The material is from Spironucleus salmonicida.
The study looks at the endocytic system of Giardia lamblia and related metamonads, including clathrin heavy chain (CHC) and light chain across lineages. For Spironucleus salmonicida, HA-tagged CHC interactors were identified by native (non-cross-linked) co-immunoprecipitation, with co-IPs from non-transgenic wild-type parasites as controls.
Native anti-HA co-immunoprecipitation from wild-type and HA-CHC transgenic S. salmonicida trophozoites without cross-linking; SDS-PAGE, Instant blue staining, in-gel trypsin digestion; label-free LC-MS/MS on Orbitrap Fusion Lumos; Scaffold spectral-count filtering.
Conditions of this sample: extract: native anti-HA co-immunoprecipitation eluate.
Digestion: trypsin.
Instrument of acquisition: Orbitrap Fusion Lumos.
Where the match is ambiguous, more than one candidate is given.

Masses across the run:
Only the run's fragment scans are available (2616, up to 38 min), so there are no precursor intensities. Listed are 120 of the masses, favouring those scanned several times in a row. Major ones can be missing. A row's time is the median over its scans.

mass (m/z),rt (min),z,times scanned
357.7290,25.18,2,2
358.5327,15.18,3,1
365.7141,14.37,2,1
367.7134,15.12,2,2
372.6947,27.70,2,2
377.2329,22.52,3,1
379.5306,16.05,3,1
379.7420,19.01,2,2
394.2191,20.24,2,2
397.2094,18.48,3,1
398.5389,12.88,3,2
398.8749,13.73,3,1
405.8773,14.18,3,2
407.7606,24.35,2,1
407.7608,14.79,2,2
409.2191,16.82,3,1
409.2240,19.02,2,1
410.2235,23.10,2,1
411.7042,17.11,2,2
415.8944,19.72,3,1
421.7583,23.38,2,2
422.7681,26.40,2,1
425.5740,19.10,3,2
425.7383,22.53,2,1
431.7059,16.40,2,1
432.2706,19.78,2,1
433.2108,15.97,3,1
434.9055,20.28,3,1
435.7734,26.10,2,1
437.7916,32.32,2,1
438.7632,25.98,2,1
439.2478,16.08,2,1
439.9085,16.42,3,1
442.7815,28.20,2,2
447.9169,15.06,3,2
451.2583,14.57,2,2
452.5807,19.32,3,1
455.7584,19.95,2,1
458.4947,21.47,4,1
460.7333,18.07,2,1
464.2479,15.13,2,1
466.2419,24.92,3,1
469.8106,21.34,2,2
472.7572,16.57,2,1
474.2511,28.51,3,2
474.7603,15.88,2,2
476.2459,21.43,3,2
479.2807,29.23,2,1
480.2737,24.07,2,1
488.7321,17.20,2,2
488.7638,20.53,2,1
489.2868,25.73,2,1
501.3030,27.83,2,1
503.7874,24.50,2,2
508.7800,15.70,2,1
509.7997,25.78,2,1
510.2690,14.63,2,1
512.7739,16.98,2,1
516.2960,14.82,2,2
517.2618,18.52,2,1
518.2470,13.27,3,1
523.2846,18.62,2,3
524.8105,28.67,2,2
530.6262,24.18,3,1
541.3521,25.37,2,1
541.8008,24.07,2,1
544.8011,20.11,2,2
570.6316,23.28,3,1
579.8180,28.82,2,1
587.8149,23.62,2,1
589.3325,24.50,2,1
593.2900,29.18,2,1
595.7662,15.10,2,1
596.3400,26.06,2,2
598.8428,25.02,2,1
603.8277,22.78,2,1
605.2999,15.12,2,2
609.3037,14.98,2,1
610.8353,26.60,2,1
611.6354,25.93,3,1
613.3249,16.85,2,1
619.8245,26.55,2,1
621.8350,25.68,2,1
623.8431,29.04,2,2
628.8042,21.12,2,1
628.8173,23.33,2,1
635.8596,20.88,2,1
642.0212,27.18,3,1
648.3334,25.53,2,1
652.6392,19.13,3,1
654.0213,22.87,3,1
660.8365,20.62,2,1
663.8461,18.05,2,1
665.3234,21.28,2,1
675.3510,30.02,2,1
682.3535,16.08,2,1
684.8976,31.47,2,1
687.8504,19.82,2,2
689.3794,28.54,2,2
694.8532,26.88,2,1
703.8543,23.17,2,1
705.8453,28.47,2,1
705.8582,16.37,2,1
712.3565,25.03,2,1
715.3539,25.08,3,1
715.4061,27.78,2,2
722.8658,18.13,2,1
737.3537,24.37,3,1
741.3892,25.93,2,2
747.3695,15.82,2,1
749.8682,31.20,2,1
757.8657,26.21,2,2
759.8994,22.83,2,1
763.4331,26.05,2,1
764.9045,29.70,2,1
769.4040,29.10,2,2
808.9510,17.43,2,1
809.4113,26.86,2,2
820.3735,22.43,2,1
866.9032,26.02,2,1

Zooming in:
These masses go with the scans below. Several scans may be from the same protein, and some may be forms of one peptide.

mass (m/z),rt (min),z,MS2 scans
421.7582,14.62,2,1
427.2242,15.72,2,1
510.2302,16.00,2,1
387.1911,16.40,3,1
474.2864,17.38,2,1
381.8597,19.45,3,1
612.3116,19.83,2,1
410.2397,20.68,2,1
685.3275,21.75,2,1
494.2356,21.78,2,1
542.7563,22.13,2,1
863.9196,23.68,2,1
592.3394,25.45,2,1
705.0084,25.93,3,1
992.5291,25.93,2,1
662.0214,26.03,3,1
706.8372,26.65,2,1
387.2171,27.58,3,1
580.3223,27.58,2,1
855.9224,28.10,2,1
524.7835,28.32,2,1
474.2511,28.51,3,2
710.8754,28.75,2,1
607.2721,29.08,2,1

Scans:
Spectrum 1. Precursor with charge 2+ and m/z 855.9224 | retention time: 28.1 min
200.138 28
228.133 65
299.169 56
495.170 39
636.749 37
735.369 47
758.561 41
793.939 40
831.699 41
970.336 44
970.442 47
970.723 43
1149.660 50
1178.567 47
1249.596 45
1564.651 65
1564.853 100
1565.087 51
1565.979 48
Identified fragments: 735.369 y6; 1178.567 y10; 1249.596 y11 +A; 228.133 b2 +NL; 299.169 b3 +A; 200.138 a2
Top hit: NLAYADQTVTDIMQK (fairly confident)
Protein: glutamate--tRNA ligase (SS50377_11077, V6LYG6)

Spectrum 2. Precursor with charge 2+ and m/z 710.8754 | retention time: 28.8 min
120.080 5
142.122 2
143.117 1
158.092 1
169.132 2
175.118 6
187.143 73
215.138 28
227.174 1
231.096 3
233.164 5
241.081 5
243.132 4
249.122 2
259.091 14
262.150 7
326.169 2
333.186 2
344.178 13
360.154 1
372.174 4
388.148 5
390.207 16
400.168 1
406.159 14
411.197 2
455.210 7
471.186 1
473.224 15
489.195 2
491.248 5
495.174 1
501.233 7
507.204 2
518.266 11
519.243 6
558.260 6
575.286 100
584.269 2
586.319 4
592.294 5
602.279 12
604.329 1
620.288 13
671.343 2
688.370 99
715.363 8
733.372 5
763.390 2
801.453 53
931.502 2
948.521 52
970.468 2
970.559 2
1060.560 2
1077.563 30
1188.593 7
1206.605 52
Identified fragments: 175.118 y1 +R; 262.150 y2 +S; 333.186 y3 +A; 390.207 y4 +G; 518.266 y5 +Q; 575.286 y6 +G; 688.370 y7 +I; 801.453 y8 +I; 948.521 y9 +F; 1077.563 y10 +E; 1206.605 y11 +E; 215.138 b2 +TI; 344.178 b3 +E; 473.224 b4 +E; 620.288 b5 +F; 733.372 b6 +I; 158.092 y1-NH3; 558.260 y6-NH3; 671.343 y7-NH3; 931.502 y9-NH3; 1188.593 y11-H2O; 326.169 b3-H2O; 455.210 b4-H2O; 602.279 b5-H2O; 715.363 b6-H2O; 187.143 a2; 592.294 a5; 227.174 II internal; 231.096 EE-CO internal; 241.081 EE-H2O internal; 243.132 IE internal; 259.091 EE internal; 372.174 IEE internal; 388.148 EEF-H2O internal; 406.159 EEF internal; 519.243 IEEF internal; 120.080 Imm-F
Top hit: TIEEFIIGQGASR (confident)
Protein: glutamate--tRNA ligase (SS50377_11077, V6LYG6)

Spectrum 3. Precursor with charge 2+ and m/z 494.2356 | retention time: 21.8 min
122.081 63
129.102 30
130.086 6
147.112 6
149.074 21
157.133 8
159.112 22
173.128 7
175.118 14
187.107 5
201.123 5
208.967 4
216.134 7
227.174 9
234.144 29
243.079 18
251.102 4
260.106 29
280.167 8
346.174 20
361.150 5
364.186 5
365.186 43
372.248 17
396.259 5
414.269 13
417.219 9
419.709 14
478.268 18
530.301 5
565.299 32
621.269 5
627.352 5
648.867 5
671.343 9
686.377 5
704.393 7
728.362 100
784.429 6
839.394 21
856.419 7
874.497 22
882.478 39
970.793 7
Identified fragments: 147.112 y1 +K; 234.144 y2 +S; 365.186 y3 +M; 478.268 y4 +I; 565.299 y5 +S; 728.362 y6 +Y; 856.419 y7 +Q; 260.106 b2 +MQ; 129.102 y1-H2O; 130.086 y1-NH3; 216.134 y2-H2O; 839.394 y7-NH3; 419.709 y7-H2O²⁺; 243.079 b2-NH3; 173.128 SI-CO internal; 201.123 SI internal; 251.102 YS internal; 346.174 YSI-H2O internal; 364.186 YSI internal
Top hit: MQYSIMSK (confident)
Protein: glutamate--tRNA ligase (SS50377_11077, V6LYG6)

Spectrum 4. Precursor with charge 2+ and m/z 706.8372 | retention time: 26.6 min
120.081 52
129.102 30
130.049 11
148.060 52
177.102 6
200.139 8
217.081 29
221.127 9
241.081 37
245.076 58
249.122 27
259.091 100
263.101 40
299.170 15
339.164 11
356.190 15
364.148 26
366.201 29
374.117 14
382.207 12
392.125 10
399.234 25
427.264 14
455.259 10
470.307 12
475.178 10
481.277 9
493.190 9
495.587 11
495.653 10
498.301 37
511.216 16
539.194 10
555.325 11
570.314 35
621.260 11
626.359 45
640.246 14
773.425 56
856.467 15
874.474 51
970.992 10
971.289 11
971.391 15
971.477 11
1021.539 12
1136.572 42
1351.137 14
Identified fragments: 148.060 y1 +E; 392.125 y3 +DE; 539.194 y4 +F; 640.246 y5 +T; 200.139 b2 +AK; 399.234 b4 +AQ; 498.301 b5 +V; 555.325 b6 +G; 626.359 b7 +A; 773.425 b8 +F; 874.474 b9 +T; 1021.539 b10 +F; 1136.572 b11 +D; 130.049 y1-H2O; 259.091 y2-H2O; 374.117 y3-H2O; 382.207 b4-NH3; 481.277 b5-NH3; 856.467 b9-H2O; 470.307 a5; 217.081 DE-CO internal; 221.127 FT-CO internal; 245.076 DE internal; 249.122 FT internal; 263.101 FD internal; 299.170 AQV internal; 356.190 AQVG internal; 364.148 TFD internal; 427.264 KAQV internal; 493.190 TFDE internal; 511.216 FTFD internal; 120.081 Imm-F
Top hit: AKAQVGAFTFDEE (confident)
Protein: glutamate--tRNA ligase (SS50377_11077, V6LYG6)

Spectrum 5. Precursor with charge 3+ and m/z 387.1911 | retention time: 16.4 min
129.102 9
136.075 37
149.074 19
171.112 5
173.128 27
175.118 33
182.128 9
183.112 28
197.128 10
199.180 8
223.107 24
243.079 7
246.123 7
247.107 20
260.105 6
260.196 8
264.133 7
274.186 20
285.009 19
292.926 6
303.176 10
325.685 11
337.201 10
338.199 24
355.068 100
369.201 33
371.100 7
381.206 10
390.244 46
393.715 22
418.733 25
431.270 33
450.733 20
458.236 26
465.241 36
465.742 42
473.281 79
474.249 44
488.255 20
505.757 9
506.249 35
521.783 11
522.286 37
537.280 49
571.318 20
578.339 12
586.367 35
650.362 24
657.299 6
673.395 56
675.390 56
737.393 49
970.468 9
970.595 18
Compared with scan 3, the neutral mass is about 172.09 Da heavier. The peaks in common include scan 3's b2. Shifted by that mass: scan 3's y3 to 537.280 (y4 here), y4 to 650.362 (y5 here), y5 to 737.393 (y6 here).
Identified fragments: 175.118 y1 +R; 390.244 y3 +SK; 537.280 y4 +M(ox); 650.362 y5 +I; 325.685 y5²⁺; 737.393 y6 +S; 369.201 y6²⁺; 450.733 y7²⁺ +Y; 260.105 b2 +MQ; 473.281 y4-CH4SO; 586.367 y5-CH4SO; 673.395 y6-CH4SO; 337.201 y6-CH4SO²⁺; 418.733 y7-CH4SO²⁺; 505.757 y8-H2O²⁺; 506.249 y8-NH3²⁺; 243.079 b2-NH3; 136.075 Imm-Y
Top hit: MQYSIM(ox)SKR (confident)
Protein: glutamate--tRNA ligase (SS50377_11077, V6LYG6)

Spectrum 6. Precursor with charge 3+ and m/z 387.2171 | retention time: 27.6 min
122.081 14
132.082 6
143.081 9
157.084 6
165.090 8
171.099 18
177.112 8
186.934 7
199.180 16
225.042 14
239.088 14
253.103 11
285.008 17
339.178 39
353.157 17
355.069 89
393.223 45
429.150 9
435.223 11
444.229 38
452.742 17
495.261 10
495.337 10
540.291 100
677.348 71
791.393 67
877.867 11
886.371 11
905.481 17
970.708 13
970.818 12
Identified fragments: 393.223 y3 +FAR; 540.291 y4 +F; 677.348 y5 +H; 339.178 y5²⁺; 791.393 y6 +N; 452.742 y7²⁺ +L; 143.081 b2 +AA; 444.229 y7-NH3²⁺
Top hit: AAILNHFFAR (confident)
Protein: glutamate--tRNA ligase (SS50377_11077, V6LYG6)

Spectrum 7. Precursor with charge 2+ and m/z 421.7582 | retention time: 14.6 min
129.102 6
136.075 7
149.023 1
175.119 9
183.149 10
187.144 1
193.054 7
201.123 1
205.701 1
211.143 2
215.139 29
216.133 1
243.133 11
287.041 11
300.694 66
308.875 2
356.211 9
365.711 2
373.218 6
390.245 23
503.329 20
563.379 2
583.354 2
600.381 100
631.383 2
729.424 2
Identified fragments: 175.119 y1 +R; 390.245 y3 +SK; 503.329 y4 +I; 600.381 y5 +P; 300.694 y5²⁺; 729.424 y6 +E; 243.133 b2 +LE; 373.218 y3-NH3; 583.354 y5-NH3; 356.211 y6-H2O²⁺; 215.139 a2; 183.149 PI-CO internal; 201.123 IS internal; 211.143 PI internal; 216.133 SK internal
Top hit: LEPISKR (fairly confident)
Protein: glutamate--tRNA ligase (SS50377_11077, V6LYG6)

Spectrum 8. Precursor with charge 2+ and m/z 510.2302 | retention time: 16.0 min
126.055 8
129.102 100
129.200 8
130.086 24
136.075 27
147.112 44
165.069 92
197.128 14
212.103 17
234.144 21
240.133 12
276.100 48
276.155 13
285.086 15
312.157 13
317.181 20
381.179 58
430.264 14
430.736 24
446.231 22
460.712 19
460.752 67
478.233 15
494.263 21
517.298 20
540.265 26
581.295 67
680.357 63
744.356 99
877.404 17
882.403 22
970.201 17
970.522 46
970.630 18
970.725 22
Identified fragments: 147.112 y1 +K; 234.144 y2 +S; 381.179 y3 +M(ox); 494.263 y4 +I; 581.295 y5 +S; 744.356 y6 +Y; 276.100 b2 +M(ox)Q; 129.102 y1-H2O; 130.086 y1-NH3; 317.181 y3-CH4SO; 430.264 y4-CH4SO; 517.298 y5-CH4SO; 680.357 y6-CH4SO; 212.103 b2-CH4SO; 478.233 precursor-CH4SO²⁺; 136.075 Imm-Y
Top hit: M(ox)QYSIM(ox)SK (confident)
Protein: glutamate--tRNA ligase (SS50377_11077, V6LYG6)

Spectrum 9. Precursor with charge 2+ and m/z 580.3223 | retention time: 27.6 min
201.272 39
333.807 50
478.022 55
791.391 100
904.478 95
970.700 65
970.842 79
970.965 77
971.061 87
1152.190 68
Identified fragments: 791.391 y6; 904.478 y7 +L
Top hit: AAILNHFFAR (tentative)
Protein: glutamate--tRNA ligase (SS50377_11077, V6LYG6), if the peptide is right

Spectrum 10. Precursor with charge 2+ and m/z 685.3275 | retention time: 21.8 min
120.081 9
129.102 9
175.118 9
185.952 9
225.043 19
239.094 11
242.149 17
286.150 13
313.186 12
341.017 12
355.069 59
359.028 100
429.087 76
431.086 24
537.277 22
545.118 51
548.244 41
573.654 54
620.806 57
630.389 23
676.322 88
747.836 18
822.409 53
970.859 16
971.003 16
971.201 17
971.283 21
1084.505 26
Identified fragments: 175.118 y1 +R; 537.277 y4 +SQF; 822.409 y7 +GVE; 1084.505 y9 +FD; 620.806 y10²⁺ +R; 286.150 b2 +ER; 548.244 b4 +FD; 676.322 precursor-H2O²⁺; 120.081 Imm-F
Top hit: ERFDGVESQFR (confident)
Protein: glutamate--tRNA ligase (SS50377_11077, V6LYG6)

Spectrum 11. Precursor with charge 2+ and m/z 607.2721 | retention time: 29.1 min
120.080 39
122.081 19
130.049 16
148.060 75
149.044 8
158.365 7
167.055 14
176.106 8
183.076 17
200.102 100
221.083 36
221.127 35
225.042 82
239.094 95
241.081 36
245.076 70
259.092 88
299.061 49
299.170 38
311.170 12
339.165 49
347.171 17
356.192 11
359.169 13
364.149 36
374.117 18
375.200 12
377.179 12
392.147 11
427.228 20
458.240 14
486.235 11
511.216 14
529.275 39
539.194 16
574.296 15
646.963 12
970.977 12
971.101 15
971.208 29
Compared with scan 4, the neutral mass is about 199.13 Da lighter. The peaks in common include that scan's y1 and y4. Shifted by that mass: scan 4's b4 to 200.102 (b2 here), b5 to 299.170 (b3 here), b6 to 356.192 (b4 here), b7 to 427.228 (b5 here), b8 to 574.296 (b6 here).
Identified fragments: 148.060 y1 +E; 539.194 y4 +FDE; 200.102 b2 +AQ; 299.170 b3 +V; 356.192 b4 +G; 427.228 b5 +A; 574.296 b6 +F; 130.049 y1-H2O; 259.092 y2-H2O; 374.117 y3-H2O; 183.076 b2-NH3; 339.165 b4-NH3; 245.076 DE internal; 364.149 TFD internal; 375.200 VGAF internal; 377.179 GAFT internal; 392.147 FDE internal; 511.216 FTFD internal; 120.080 Imm-F
Top hit: AQVGAFTFDEE (confident)
Protein: glutamate--tRNA ligase (SS50377_11077, V6LYG6)

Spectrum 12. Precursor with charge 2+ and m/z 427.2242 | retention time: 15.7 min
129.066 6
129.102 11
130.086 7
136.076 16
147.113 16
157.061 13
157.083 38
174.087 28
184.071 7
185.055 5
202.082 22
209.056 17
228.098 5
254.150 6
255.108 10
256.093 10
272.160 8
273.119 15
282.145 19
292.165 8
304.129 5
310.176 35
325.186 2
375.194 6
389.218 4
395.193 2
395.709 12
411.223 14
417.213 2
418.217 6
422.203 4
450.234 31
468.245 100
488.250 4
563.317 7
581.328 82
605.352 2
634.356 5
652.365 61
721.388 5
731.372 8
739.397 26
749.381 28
Identified fragments: 147.113 y1 +K; 310.176 y2 +Y; 411.223 y3 +T; 468.245 y4 +G; 581.328 y5 +I; 652.365 y6 +A; 739.397 y7 +S; 202.082 b2 +NS; 273.119 b3 +A; 129.102 y1-H2O; 130.086 y1-NH3; 292.165 y2-H2O; 450.234 y4-H2O; 563.317 y5-H2O; 634.356 y6-H2O; 721.388 y7-H2O; 184.071 b2-H2O; 185.055 b2-NH3; 255.108 b3-H2O; 256.093 b3-NH3; 174.087 a2; 418.217 precursor-H2O²⁺; 254.150 SAI-H2O internal; 272.160 SAI internal; 136.076 Imm-Y
Top hit: NSAIGTYK (confident)
Protein: glutamate--tRNA ligase (SS50377_11077, V6LYG6)

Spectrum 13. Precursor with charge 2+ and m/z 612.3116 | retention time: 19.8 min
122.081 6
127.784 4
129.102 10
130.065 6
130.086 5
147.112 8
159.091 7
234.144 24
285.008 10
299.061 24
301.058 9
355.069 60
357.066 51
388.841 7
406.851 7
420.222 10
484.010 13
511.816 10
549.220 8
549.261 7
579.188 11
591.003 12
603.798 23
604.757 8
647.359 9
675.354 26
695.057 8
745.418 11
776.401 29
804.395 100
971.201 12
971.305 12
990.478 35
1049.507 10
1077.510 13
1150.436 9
Identified fragments: 147.112 y1 +K; 234.144 y2 +S; 420.222 y3 +W; 549.261 y4 +E; 675.354 b5; 804.395 b6 +E; 990.478 b7 +W; 1077.510 b8 +S; 129.102 y1-H2O; 130.086 y1-NH3; 1049.507 y8-H2O; 647.359 a5; 776.401 a6; 603.798 precursor-NH3²⁺; 159.091 Imm-W
Top hit: RLNYQEWSK (confident)
Protein: glutamate--tRNA ligase (SS50377_11077, V6LYG6)

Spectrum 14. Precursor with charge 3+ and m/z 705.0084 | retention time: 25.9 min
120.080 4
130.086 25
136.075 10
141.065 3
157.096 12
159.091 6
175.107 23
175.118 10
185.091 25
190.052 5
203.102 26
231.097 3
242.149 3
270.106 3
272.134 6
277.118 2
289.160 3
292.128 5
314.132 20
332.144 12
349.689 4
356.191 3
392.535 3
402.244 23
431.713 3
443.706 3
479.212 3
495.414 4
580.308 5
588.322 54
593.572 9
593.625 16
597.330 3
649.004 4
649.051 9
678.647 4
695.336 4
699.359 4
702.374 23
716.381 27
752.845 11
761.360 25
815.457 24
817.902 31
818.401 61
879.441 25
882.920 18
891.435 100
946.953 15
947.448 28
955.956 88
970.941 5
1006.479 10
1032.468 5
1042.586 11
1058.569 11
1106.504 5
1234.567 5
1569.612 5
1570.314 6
Identified fragments: 175.118 y1 +R; 289.160 y2 +N; 402.244 y3 +I; 588.322 y4 +W; 716.381 y5 +Q; 879.441 y6 +Y; 761.360 y11²⁺; 817.902 y12²⁺ +L; 891.435 y13²⁺ +F; 955.956 y14²⁺ +E; 1006.479 y15²⁺ +T; 203.102 b2 +TT; 332.144 b3 +E; 479.212 b4 +F; 1106.504 b9; 1234.567 b10 +Q; 272.134 y2-NH3; 699.359 y5-NH3; 431.713 y6-NH3²⁺; 695.336 y10-NH3²⁺; 752.845 y11-NH3²⁺; 882.920 y13-NH3²⁺; 946.953 y14-H2O²⁺; 947.448 y14-NH3²⁺; 185.091 b2-H2O; 314.132 b3-H2O; 175.107 a2; 231.097 TE internal; 277.118 EF internal; 292.128 QY internal; 120.080 Imm-F; 136.075 Imm-Y; 159.091 Imm-W
Top hit: TTEFLDRNEQYQWINR (confident)
Protein: glutamate--tRNA ligase (SS50377_11077, V6LYG6)

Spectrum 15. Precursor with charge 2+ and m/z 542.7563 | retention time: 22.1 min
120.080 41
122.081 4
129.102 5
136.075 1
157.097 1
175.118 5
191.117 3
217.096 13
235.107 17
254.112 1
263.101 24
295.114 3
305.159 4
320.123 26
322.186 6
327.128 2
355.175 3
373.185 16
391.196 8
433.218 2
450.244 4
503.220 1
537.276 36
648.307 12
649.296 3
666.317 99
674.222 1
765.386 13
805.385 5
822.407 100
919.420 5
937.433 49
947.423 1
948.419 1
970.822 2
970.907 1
Relative to scan 10, the neutral mass is about 285.14 Da lighter. The peaks in common include that scan's y1, y4 and y7. Moved by the same mass: that scan's b4 to 263.101 (b2 here).
Identified fragments: 175.118 y1 +R; 322.186 y2 +F; 450.244 y3 +Q; 537.276 y4 +S; 666.317 y5 +E; 765.386 y6 +V; 822.407 y7 +G; 937.433 y8 +D; 263.101 b2 +FD; 320.123 b3 +G; 305.159 y2-NH3; 433.218 y3-NH3; 648.307 y5-H2O; 649.296 y5-NH3; 805.385 y7-NH3; 919.420 y8-H2O; 235.107 a2; 129.102 GV-CO internal; 157.097 GV internal; 120.080 Imm-F
Top hit: FDGVESQFR (confident)
Protein: glutamate--tRNA ligase (SS50377_11077, V6LYG6)

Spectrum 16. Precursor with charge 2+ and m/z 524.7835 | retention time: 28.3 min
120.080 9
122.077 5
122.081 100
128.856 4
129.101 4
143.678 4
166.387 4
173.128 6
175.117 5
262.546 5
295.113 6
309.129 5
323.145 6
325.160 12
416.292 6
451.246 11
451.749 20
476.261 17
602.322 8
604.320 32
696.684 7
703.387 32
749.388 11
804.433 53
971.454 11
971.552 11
Identified fragments: 175.117 y1 +R; 476.261 y4 +GLM; 604.320 y5 +Q; 703.387 y6 +V; 804.433 y7 +T; 451.246 y8²⁺ +P; 120.080 Imm-F
Top hit: FPTVQGLMR (confident)
Protein: glutamate--tRNA ligase (SS50377_11077, V6LYG6)

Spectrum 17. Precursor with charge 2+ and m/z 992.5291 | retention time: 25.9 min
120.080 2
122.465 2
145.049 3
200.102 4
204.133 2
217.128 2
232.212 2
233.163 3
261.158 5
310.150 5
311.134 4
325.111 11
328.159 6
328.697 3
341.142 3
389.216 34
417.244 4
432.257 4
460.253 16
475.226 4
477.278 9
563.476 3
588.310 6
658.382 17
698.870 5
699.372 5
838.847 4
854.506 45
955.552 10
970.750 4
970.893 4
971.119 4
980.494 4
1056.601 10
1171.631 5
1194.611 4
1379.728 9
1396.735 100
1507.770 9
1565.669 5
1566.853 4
Identified fragments: 204.133 y2 +GK; 417.244 y4 +NV; 658.382 y6 +LQ; 854.506 y8 +PV; 955.552 y9 +T; 1056.601 y10 +T; 1171.631 y11 +D; 1396.735 y13 +PQ; 698.870 y13²⁺; 261.158 b2 +FL; 389.216 b3 +Q; 460.253 b4 +A; 588.310 b5 +Q; 1507.770 y14-NH3; 233.163 a2; 432.257 a4; 200.102 QA internal; 328.159 QAQ internal; 341.142 PQD internal; 120.080 Imm-F; 699.372 y13²⁺ 13C
Top hit: FLQAQPQDTTPVLQNVGK (confident)
Protein: glutamate--tRNA ligase (SS50377_11077, V6LYG6)

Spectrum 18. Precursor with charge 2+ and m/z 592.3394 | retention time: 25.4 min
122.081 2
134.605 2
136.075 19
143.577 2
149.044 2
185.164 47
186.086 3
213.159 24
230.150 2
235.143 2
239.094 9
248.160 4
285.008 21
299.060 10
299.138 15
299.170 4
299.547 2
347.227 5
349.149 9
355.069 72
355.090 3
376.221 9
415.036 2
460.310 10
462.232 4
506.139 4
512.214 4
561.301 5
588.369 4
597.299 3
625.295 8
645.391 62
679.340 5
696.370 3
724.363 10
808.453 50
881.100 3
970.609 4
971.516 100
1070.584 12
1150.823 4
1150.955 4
Identified fragments: 248.160 y2 +TK; 347.227 y3 +V; 460.310 y4 +L; 588.369 y5 +Q; 645.391 y6 +G; 808.453 y7 +Y; 971.516 y8 +Y; 1070.584 y9 +V; 213.159 b2 +LV; 376.221 b3 +Y; 724.363 b6 +YGQ; 230.150 y2-H2O; 185.164 a2; 696.370 a6; 186.086 GQ internal; 299.170 GQL internal; 349.149 YGQ internal; 462.232 YGQL internal; 512.214 YYGQ internal; 136.075 Imm-Y
Top hit: LVYYGQLVTK (confident)
Protein: glutamate--tRNA ligase (SS50377_11077, V6LYG6)

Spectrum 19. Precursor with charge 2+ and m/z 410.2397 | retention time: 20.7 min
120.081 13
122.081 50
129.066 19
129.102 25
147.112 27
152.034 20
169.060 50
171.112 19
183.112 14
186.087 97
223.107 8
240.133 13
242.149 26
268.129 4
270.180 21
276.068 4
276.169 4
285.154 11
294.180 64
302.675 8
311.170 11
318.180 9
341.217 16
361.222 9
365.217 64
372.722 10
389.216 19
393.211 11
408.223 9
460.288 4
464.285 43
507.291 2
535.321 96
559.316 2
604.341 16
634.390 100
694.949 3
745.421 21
Identified fragments: 147.112 y1 +K; 294.180 y2 +F; 365.217 y3 +A; 464.285 y4 +V; 535.321 y5 +A; 634.390 y6 +V; 186.087 b2 +GQ; 285.154 b3 +V; 129.102 y1-H2O; 276.169 y2-H2O; 745.421 y7-NH3; 169.060 b2-NH3; 268.129 b3-NH3; 171.112 VA internal; 242.149 AVA internal; 270.180 VAV internal; 318.180 VAF internal; 341.217 VAVA internal; 389.216 AVAF internal; 120.081 Imm-F
Top hit: GQVAVAFK (confident)
Protein: glutamate--tRNA ligase (SS50377_11077, V6LYG6)

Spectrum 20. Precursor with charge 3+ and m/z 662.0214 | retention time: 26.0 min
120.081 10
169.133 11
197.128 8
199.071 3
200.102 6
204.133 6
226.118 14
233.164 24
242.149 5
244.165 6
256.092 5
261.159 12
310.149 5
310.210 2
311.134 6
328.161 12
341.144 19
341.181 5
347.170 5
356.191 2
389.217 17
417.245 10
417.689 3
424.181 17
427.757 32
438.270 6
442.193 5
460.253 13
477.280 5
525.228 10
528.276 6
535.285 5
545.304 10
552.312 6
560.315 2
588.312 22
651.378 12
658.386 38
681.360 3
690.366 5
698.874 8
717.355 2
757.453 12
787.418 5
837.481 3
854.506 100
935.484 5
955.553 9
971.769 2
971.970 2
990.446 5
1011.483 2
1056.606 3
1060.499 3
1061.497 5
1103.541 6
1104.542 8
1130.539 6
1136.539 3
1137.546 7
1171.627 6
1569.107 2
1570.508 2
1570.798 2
Same neutral mass as scan 17, in a different charge state and at about the same time. The peaks in common include that scan's y2, y4, y6, y8, y9, y10, y11 and y13²⁺.
Identified fragments: 204.133 y2 +GK; 417.245 y4 +NV; 545.304 y5 +Q; 658.386 y6 +L; 757.453 y7 +V; 854.506 y8 +P; 427.757 y8²⁺; 955.553 y9 +T; 1056.606 y10 +T; 1171.627 y11 +D; 698.874 y13²⁺ +PQ; 261.159 b2 +FL; 389.217 b3 +Q; 460.253 b4 +A; 588.312 b5 +Q; 1130.539 b10; 528.276 y5-NH3; 837.481 y8-NH3; 690.366 y13-NH3²⁺; 1011.483 b9-H2O; 233.164 a2; 560.315 a5; 169.133 PV-CO internal; 197.128 PV internal; 200.102 QA internal; 226.118 QP internal; 242.149 LQ internal; 310.210 PVL internal; 328.161 QAQ internal; 341.144 PQD internal; 356.191 LQN internal; 438.270 PVLQ internal; 442.193 PQDT internal; 552.312 PVLQN internal; 651.378 PVLQNV internal; 120.081 Imm-F
Top hit: FLQAQPQDTTPVLQNVGK (confident)
Protein: glutamate--tRNA ligase (SS50377_11077, V6LYG6)

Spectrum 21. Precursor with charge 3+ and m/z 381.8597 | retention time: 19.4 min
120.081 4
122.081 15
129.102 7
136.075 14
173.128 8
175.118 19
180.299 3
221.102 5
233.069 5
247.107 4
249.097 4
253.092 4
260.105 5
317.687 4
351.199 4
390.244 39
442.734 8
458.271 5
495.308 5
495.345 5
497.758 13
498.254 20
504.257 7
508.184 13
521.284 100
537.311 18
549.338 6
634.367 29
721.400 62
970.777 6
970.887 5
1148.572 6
Against scan 5, this peptide measures about 15.99 Da lighter. Shared peaks include that scan's b2, y1 and y3. Moved by the same mass, divided by the ion's charge: that scan's y4 to 521.284, y5 to 634.367, y5²⁺ to 317.687, y6 to 721.400, y7²⁺ to 442.734.
Identified fragments: 175.118 y1 +R; 390.244 y3 +SK; 521.284 y4 +M; 634.367 y5 +I; 317.687 y5²⁺; 721.400 y6 +S; 442.734 y7²⁺ +Y; 260.105 b2 +MQ; 504.257 y4-NH3; 497.758 y8-H2O²⁺; 498.254 y8-NH3²⁺; 136.075 Imm-Y
Top hit: MQYSIMSKR (confident)
Protein: glutamate--tRNA ligase (SS50377_11077, V6LYG6)

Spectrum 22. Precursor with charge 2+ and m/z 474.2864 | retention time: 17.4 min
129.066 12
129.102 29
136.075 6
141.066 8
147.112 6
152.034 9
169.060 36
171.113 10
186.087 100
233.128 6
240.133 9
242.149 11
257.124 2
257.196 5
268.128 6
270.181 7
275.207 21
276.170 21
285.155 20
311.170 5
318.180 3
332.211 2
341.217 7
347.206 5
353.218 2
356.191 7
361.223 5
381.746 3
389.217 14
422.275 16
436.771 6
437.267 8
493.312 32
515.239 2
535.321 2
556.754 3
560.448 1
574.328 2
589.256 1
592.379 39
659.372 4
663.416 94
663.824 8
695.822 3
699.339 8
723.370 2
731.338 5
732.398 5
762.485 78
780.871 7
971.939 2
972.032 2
Relative to scan 19, the neutral mass is about 128.09 Da heavier. The peaks in common include scan 19's b2, b3 and y1. Moved by the same mass: that scan's y2 to 422.275 (y3 here), y3 to 493.312 (y4 here), y4 to 592.379 (y5 here), y5 to 663.416 (y6 here), y6 to 762.485 (y7 here).
Identified fragments: 147.112 y1 +K; 275.207 y2 +K; 422.275 y3 +F; 493.312 y4 +A; 592.379 y5 +V; 663.416 y6 +A; 332.211 y6²⁺; 762.485 y7 +V; 381.746 y7²⁺; 186.087 b2 +GQ; 285.155 b3 +V; 356.191 b4 +A; 129.102 y1-H2O; 257.196 y2-H2O; 437.267 y8-NH3²⁺; 169.060 b2-NH3; 268.128 b3-NH3; 171.113 VA internal; 242.149 AVA internal; 270.181 VAV internal; 276.170 FK internal; 318.180 VAF internal; 341.217 VAVA internal; 347.206 AFK internal; 389.217 AVAF internal
Top hit: GQVAVAFKK (confident)
Protein: glutamate--tRNA ligase (SS50377_11077, V6LYG6)

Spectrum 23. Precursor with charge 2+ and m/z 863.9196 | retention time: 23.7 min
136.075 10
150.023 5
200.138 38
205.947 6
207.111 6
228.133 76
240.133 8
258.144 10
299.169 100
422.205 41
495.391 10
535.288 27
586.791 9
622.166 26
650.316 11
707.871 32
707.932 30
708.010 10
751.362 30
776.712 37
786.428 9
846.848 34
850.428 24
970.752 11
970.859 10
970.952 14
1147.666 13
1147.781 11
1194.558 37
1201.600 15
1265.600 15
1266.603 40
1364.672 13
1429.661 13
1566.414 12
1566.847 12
Compared with scan 1, the neutral mass is about 15.99 Da heavier. Recurring here: scan 1's b2 and b3. Shifted by that mass: that scan's y6 to 751.362, y10 to 1194.558, y11 to 1265.600.
Identified fragments: 422.205 y3 +M(ox)QK; 535.288 y4 +I; 650.316 y5 +D; 751.362 y6 +T; 850.428 y7 +V; 1194.558 y10 +DQT; 1265.600 y11 +A; 228.133 b2 +NL; 299.169 b3 +A; 258.144 y2-NH3; 786.428 y7-CH4SO; 1201.600 y11-CH4SO; 200.138 a2; 136.075 Imm-Y
Top hit: NLAYADQTVTDIM(ox)QK (confident)
Protein: glutamate--tRNA ligase (SS50377_11077, V6LYG6)

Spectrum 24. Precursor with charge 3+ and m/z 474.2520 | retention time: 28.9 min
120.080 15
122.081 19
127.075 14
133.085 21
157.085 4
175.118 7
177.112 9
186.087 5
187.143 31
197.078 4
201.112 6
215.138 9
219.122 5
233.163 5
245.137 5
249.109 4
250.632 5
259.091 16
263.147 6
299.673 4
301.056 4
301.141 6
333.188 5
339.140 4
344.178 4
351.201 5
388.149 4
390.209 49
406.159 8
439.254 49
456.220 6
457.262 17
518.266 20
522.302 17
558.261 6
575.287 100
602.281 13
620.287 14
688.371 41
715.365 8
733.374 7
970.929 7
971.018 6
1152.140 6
The same neutral mass as scan 2, in a different charge state and at about the same time. Recurring here: scan 2's b5, b6, y1, y3, y4, y5, y6 and y7.
Identified fragments: 175.118 y1 +R; 333.188 y3 +AS; 390.209 y4 +G; 518.266 y5 +Q; 575.287 y6 +G; 688.371 y7 +I; 215.138 b2 +TI; 344.178 b3 +E; 620.287 b5 +EF; 733.374 b6 +I; 250.632 y5-H2O²⁺; 558.261 y6-NH3; 602.281 b5-H2O; 715.365 b6-H2O; 187.143 a2; 186.087 GQ internal; 259.091 EE internal; 388.149 EEF-H2O internal; 406.159 EEF internal; 120.080 Imm-F
Top hit: TIEEFIIGQGASR (confident)
Protein: glutamate--tRNA ligase (SS50377_11077, V6LYG6)

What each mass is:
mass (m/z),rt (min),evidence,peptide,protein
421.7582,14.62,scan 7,LEPISKR,glutamate--tRNA ligase (V6LYG6)
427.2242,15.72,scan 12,NSAIGTYK,glutamate--tRNA ligase (V6LYG6)
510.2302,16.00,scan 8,M(ox)QYSIM(ox)SK,glutamate--tRNA ligase (V6LYG6)
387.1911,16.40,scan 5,MQYSIM(ox)SKR,glutamate--tRNA ligase (V6LYG6)
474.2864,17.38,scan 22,GQVAVAFKK,glutamate--tRNA ligase (V6LYG6)
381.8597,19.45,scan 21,MQYSIMSKR,glutamate--tRNA ligase (V6LYG6)
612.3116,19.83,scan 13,RLNYQEWSK,glutamate--tRNA ligase (V6LYG6)
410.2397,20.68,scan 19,GQVAVAFK,glutamate--tRNA ligase (V6LYG6)
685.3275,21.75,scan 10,ERFDGVESQFR,glutamate--tRNA ligase (V6LYG6)
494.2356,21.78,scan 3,MQYSIMSK,glutamate--tRNA ligase (V6LYG6)
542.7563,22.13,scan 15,FDGVESQFR,glutamate--tRNA ligase (V6LYG6)
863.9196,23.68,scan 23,NLAYADQTVTDIM(ox)QK,glutamate--tRNA ligase (V6LYG6)
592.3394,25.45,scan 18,LVYYGQLVTK,glutamate--tRNA ligase (V6LYG6)
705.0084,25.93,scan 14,TTEFLDRNEQYQWINR,glutamate--tRNA ligase (V6LYG6)
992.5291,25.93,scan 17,FLQAQPQDTTPVLQNVGK,glutamate--tRNA ligase (V6LYG6)
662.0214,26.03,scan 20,FLQAQPQDTTPVLQNVGK,glutamate--tRNA ligase (V6LYG6)
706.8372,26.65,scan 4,AKAQVGAFTFDEE,glutamate--tRNA ligase (V6LYG6)
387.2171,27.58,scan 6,AAILNHFFAR,glutamate--tRNA ligase (V6LYG6)
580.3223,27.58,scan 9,AAILNHFFAR (uncertain),"glutamate--tRNA ligase (V6LYG6), if the peptide is right"
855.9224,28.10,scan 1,NLAYADQTVTDIMQK,glutamate--tRNA ligase (V6LYG6)
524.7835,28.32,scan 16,FPTVQGLMR,glutamate--tRNA ligase (V6LYG6)
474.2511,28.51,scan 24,TIEEFIIGQGASR,glutamate--tRNA ligase (V6LYG6)
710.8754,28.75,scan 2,TIEEFIIGQGASR,glutamate--tRNA ligase (V6LYG6)
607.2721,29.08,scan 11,AQVGAFTFDEE,glutamate--tRNA ligase (V6LYG6)

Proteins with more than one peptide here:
- Scans 1, 2, 3, 4, 5, 6, 7, 8, 10, 11, 12, 13, 14, 15, 16, 17, 18, 19, 20, 21, 22, 23 and 24: 18 peptides of glutamate--tRNA ligase (SS50377_11077, V6LYG6). These scans cover residues 133-159, 180-189, 250-275, 360-375, 392-400, 419-427, 434-455, 464-470, 499-506, 573-582 and 649-661 of its 661 residues. Scan 9 may belong here too.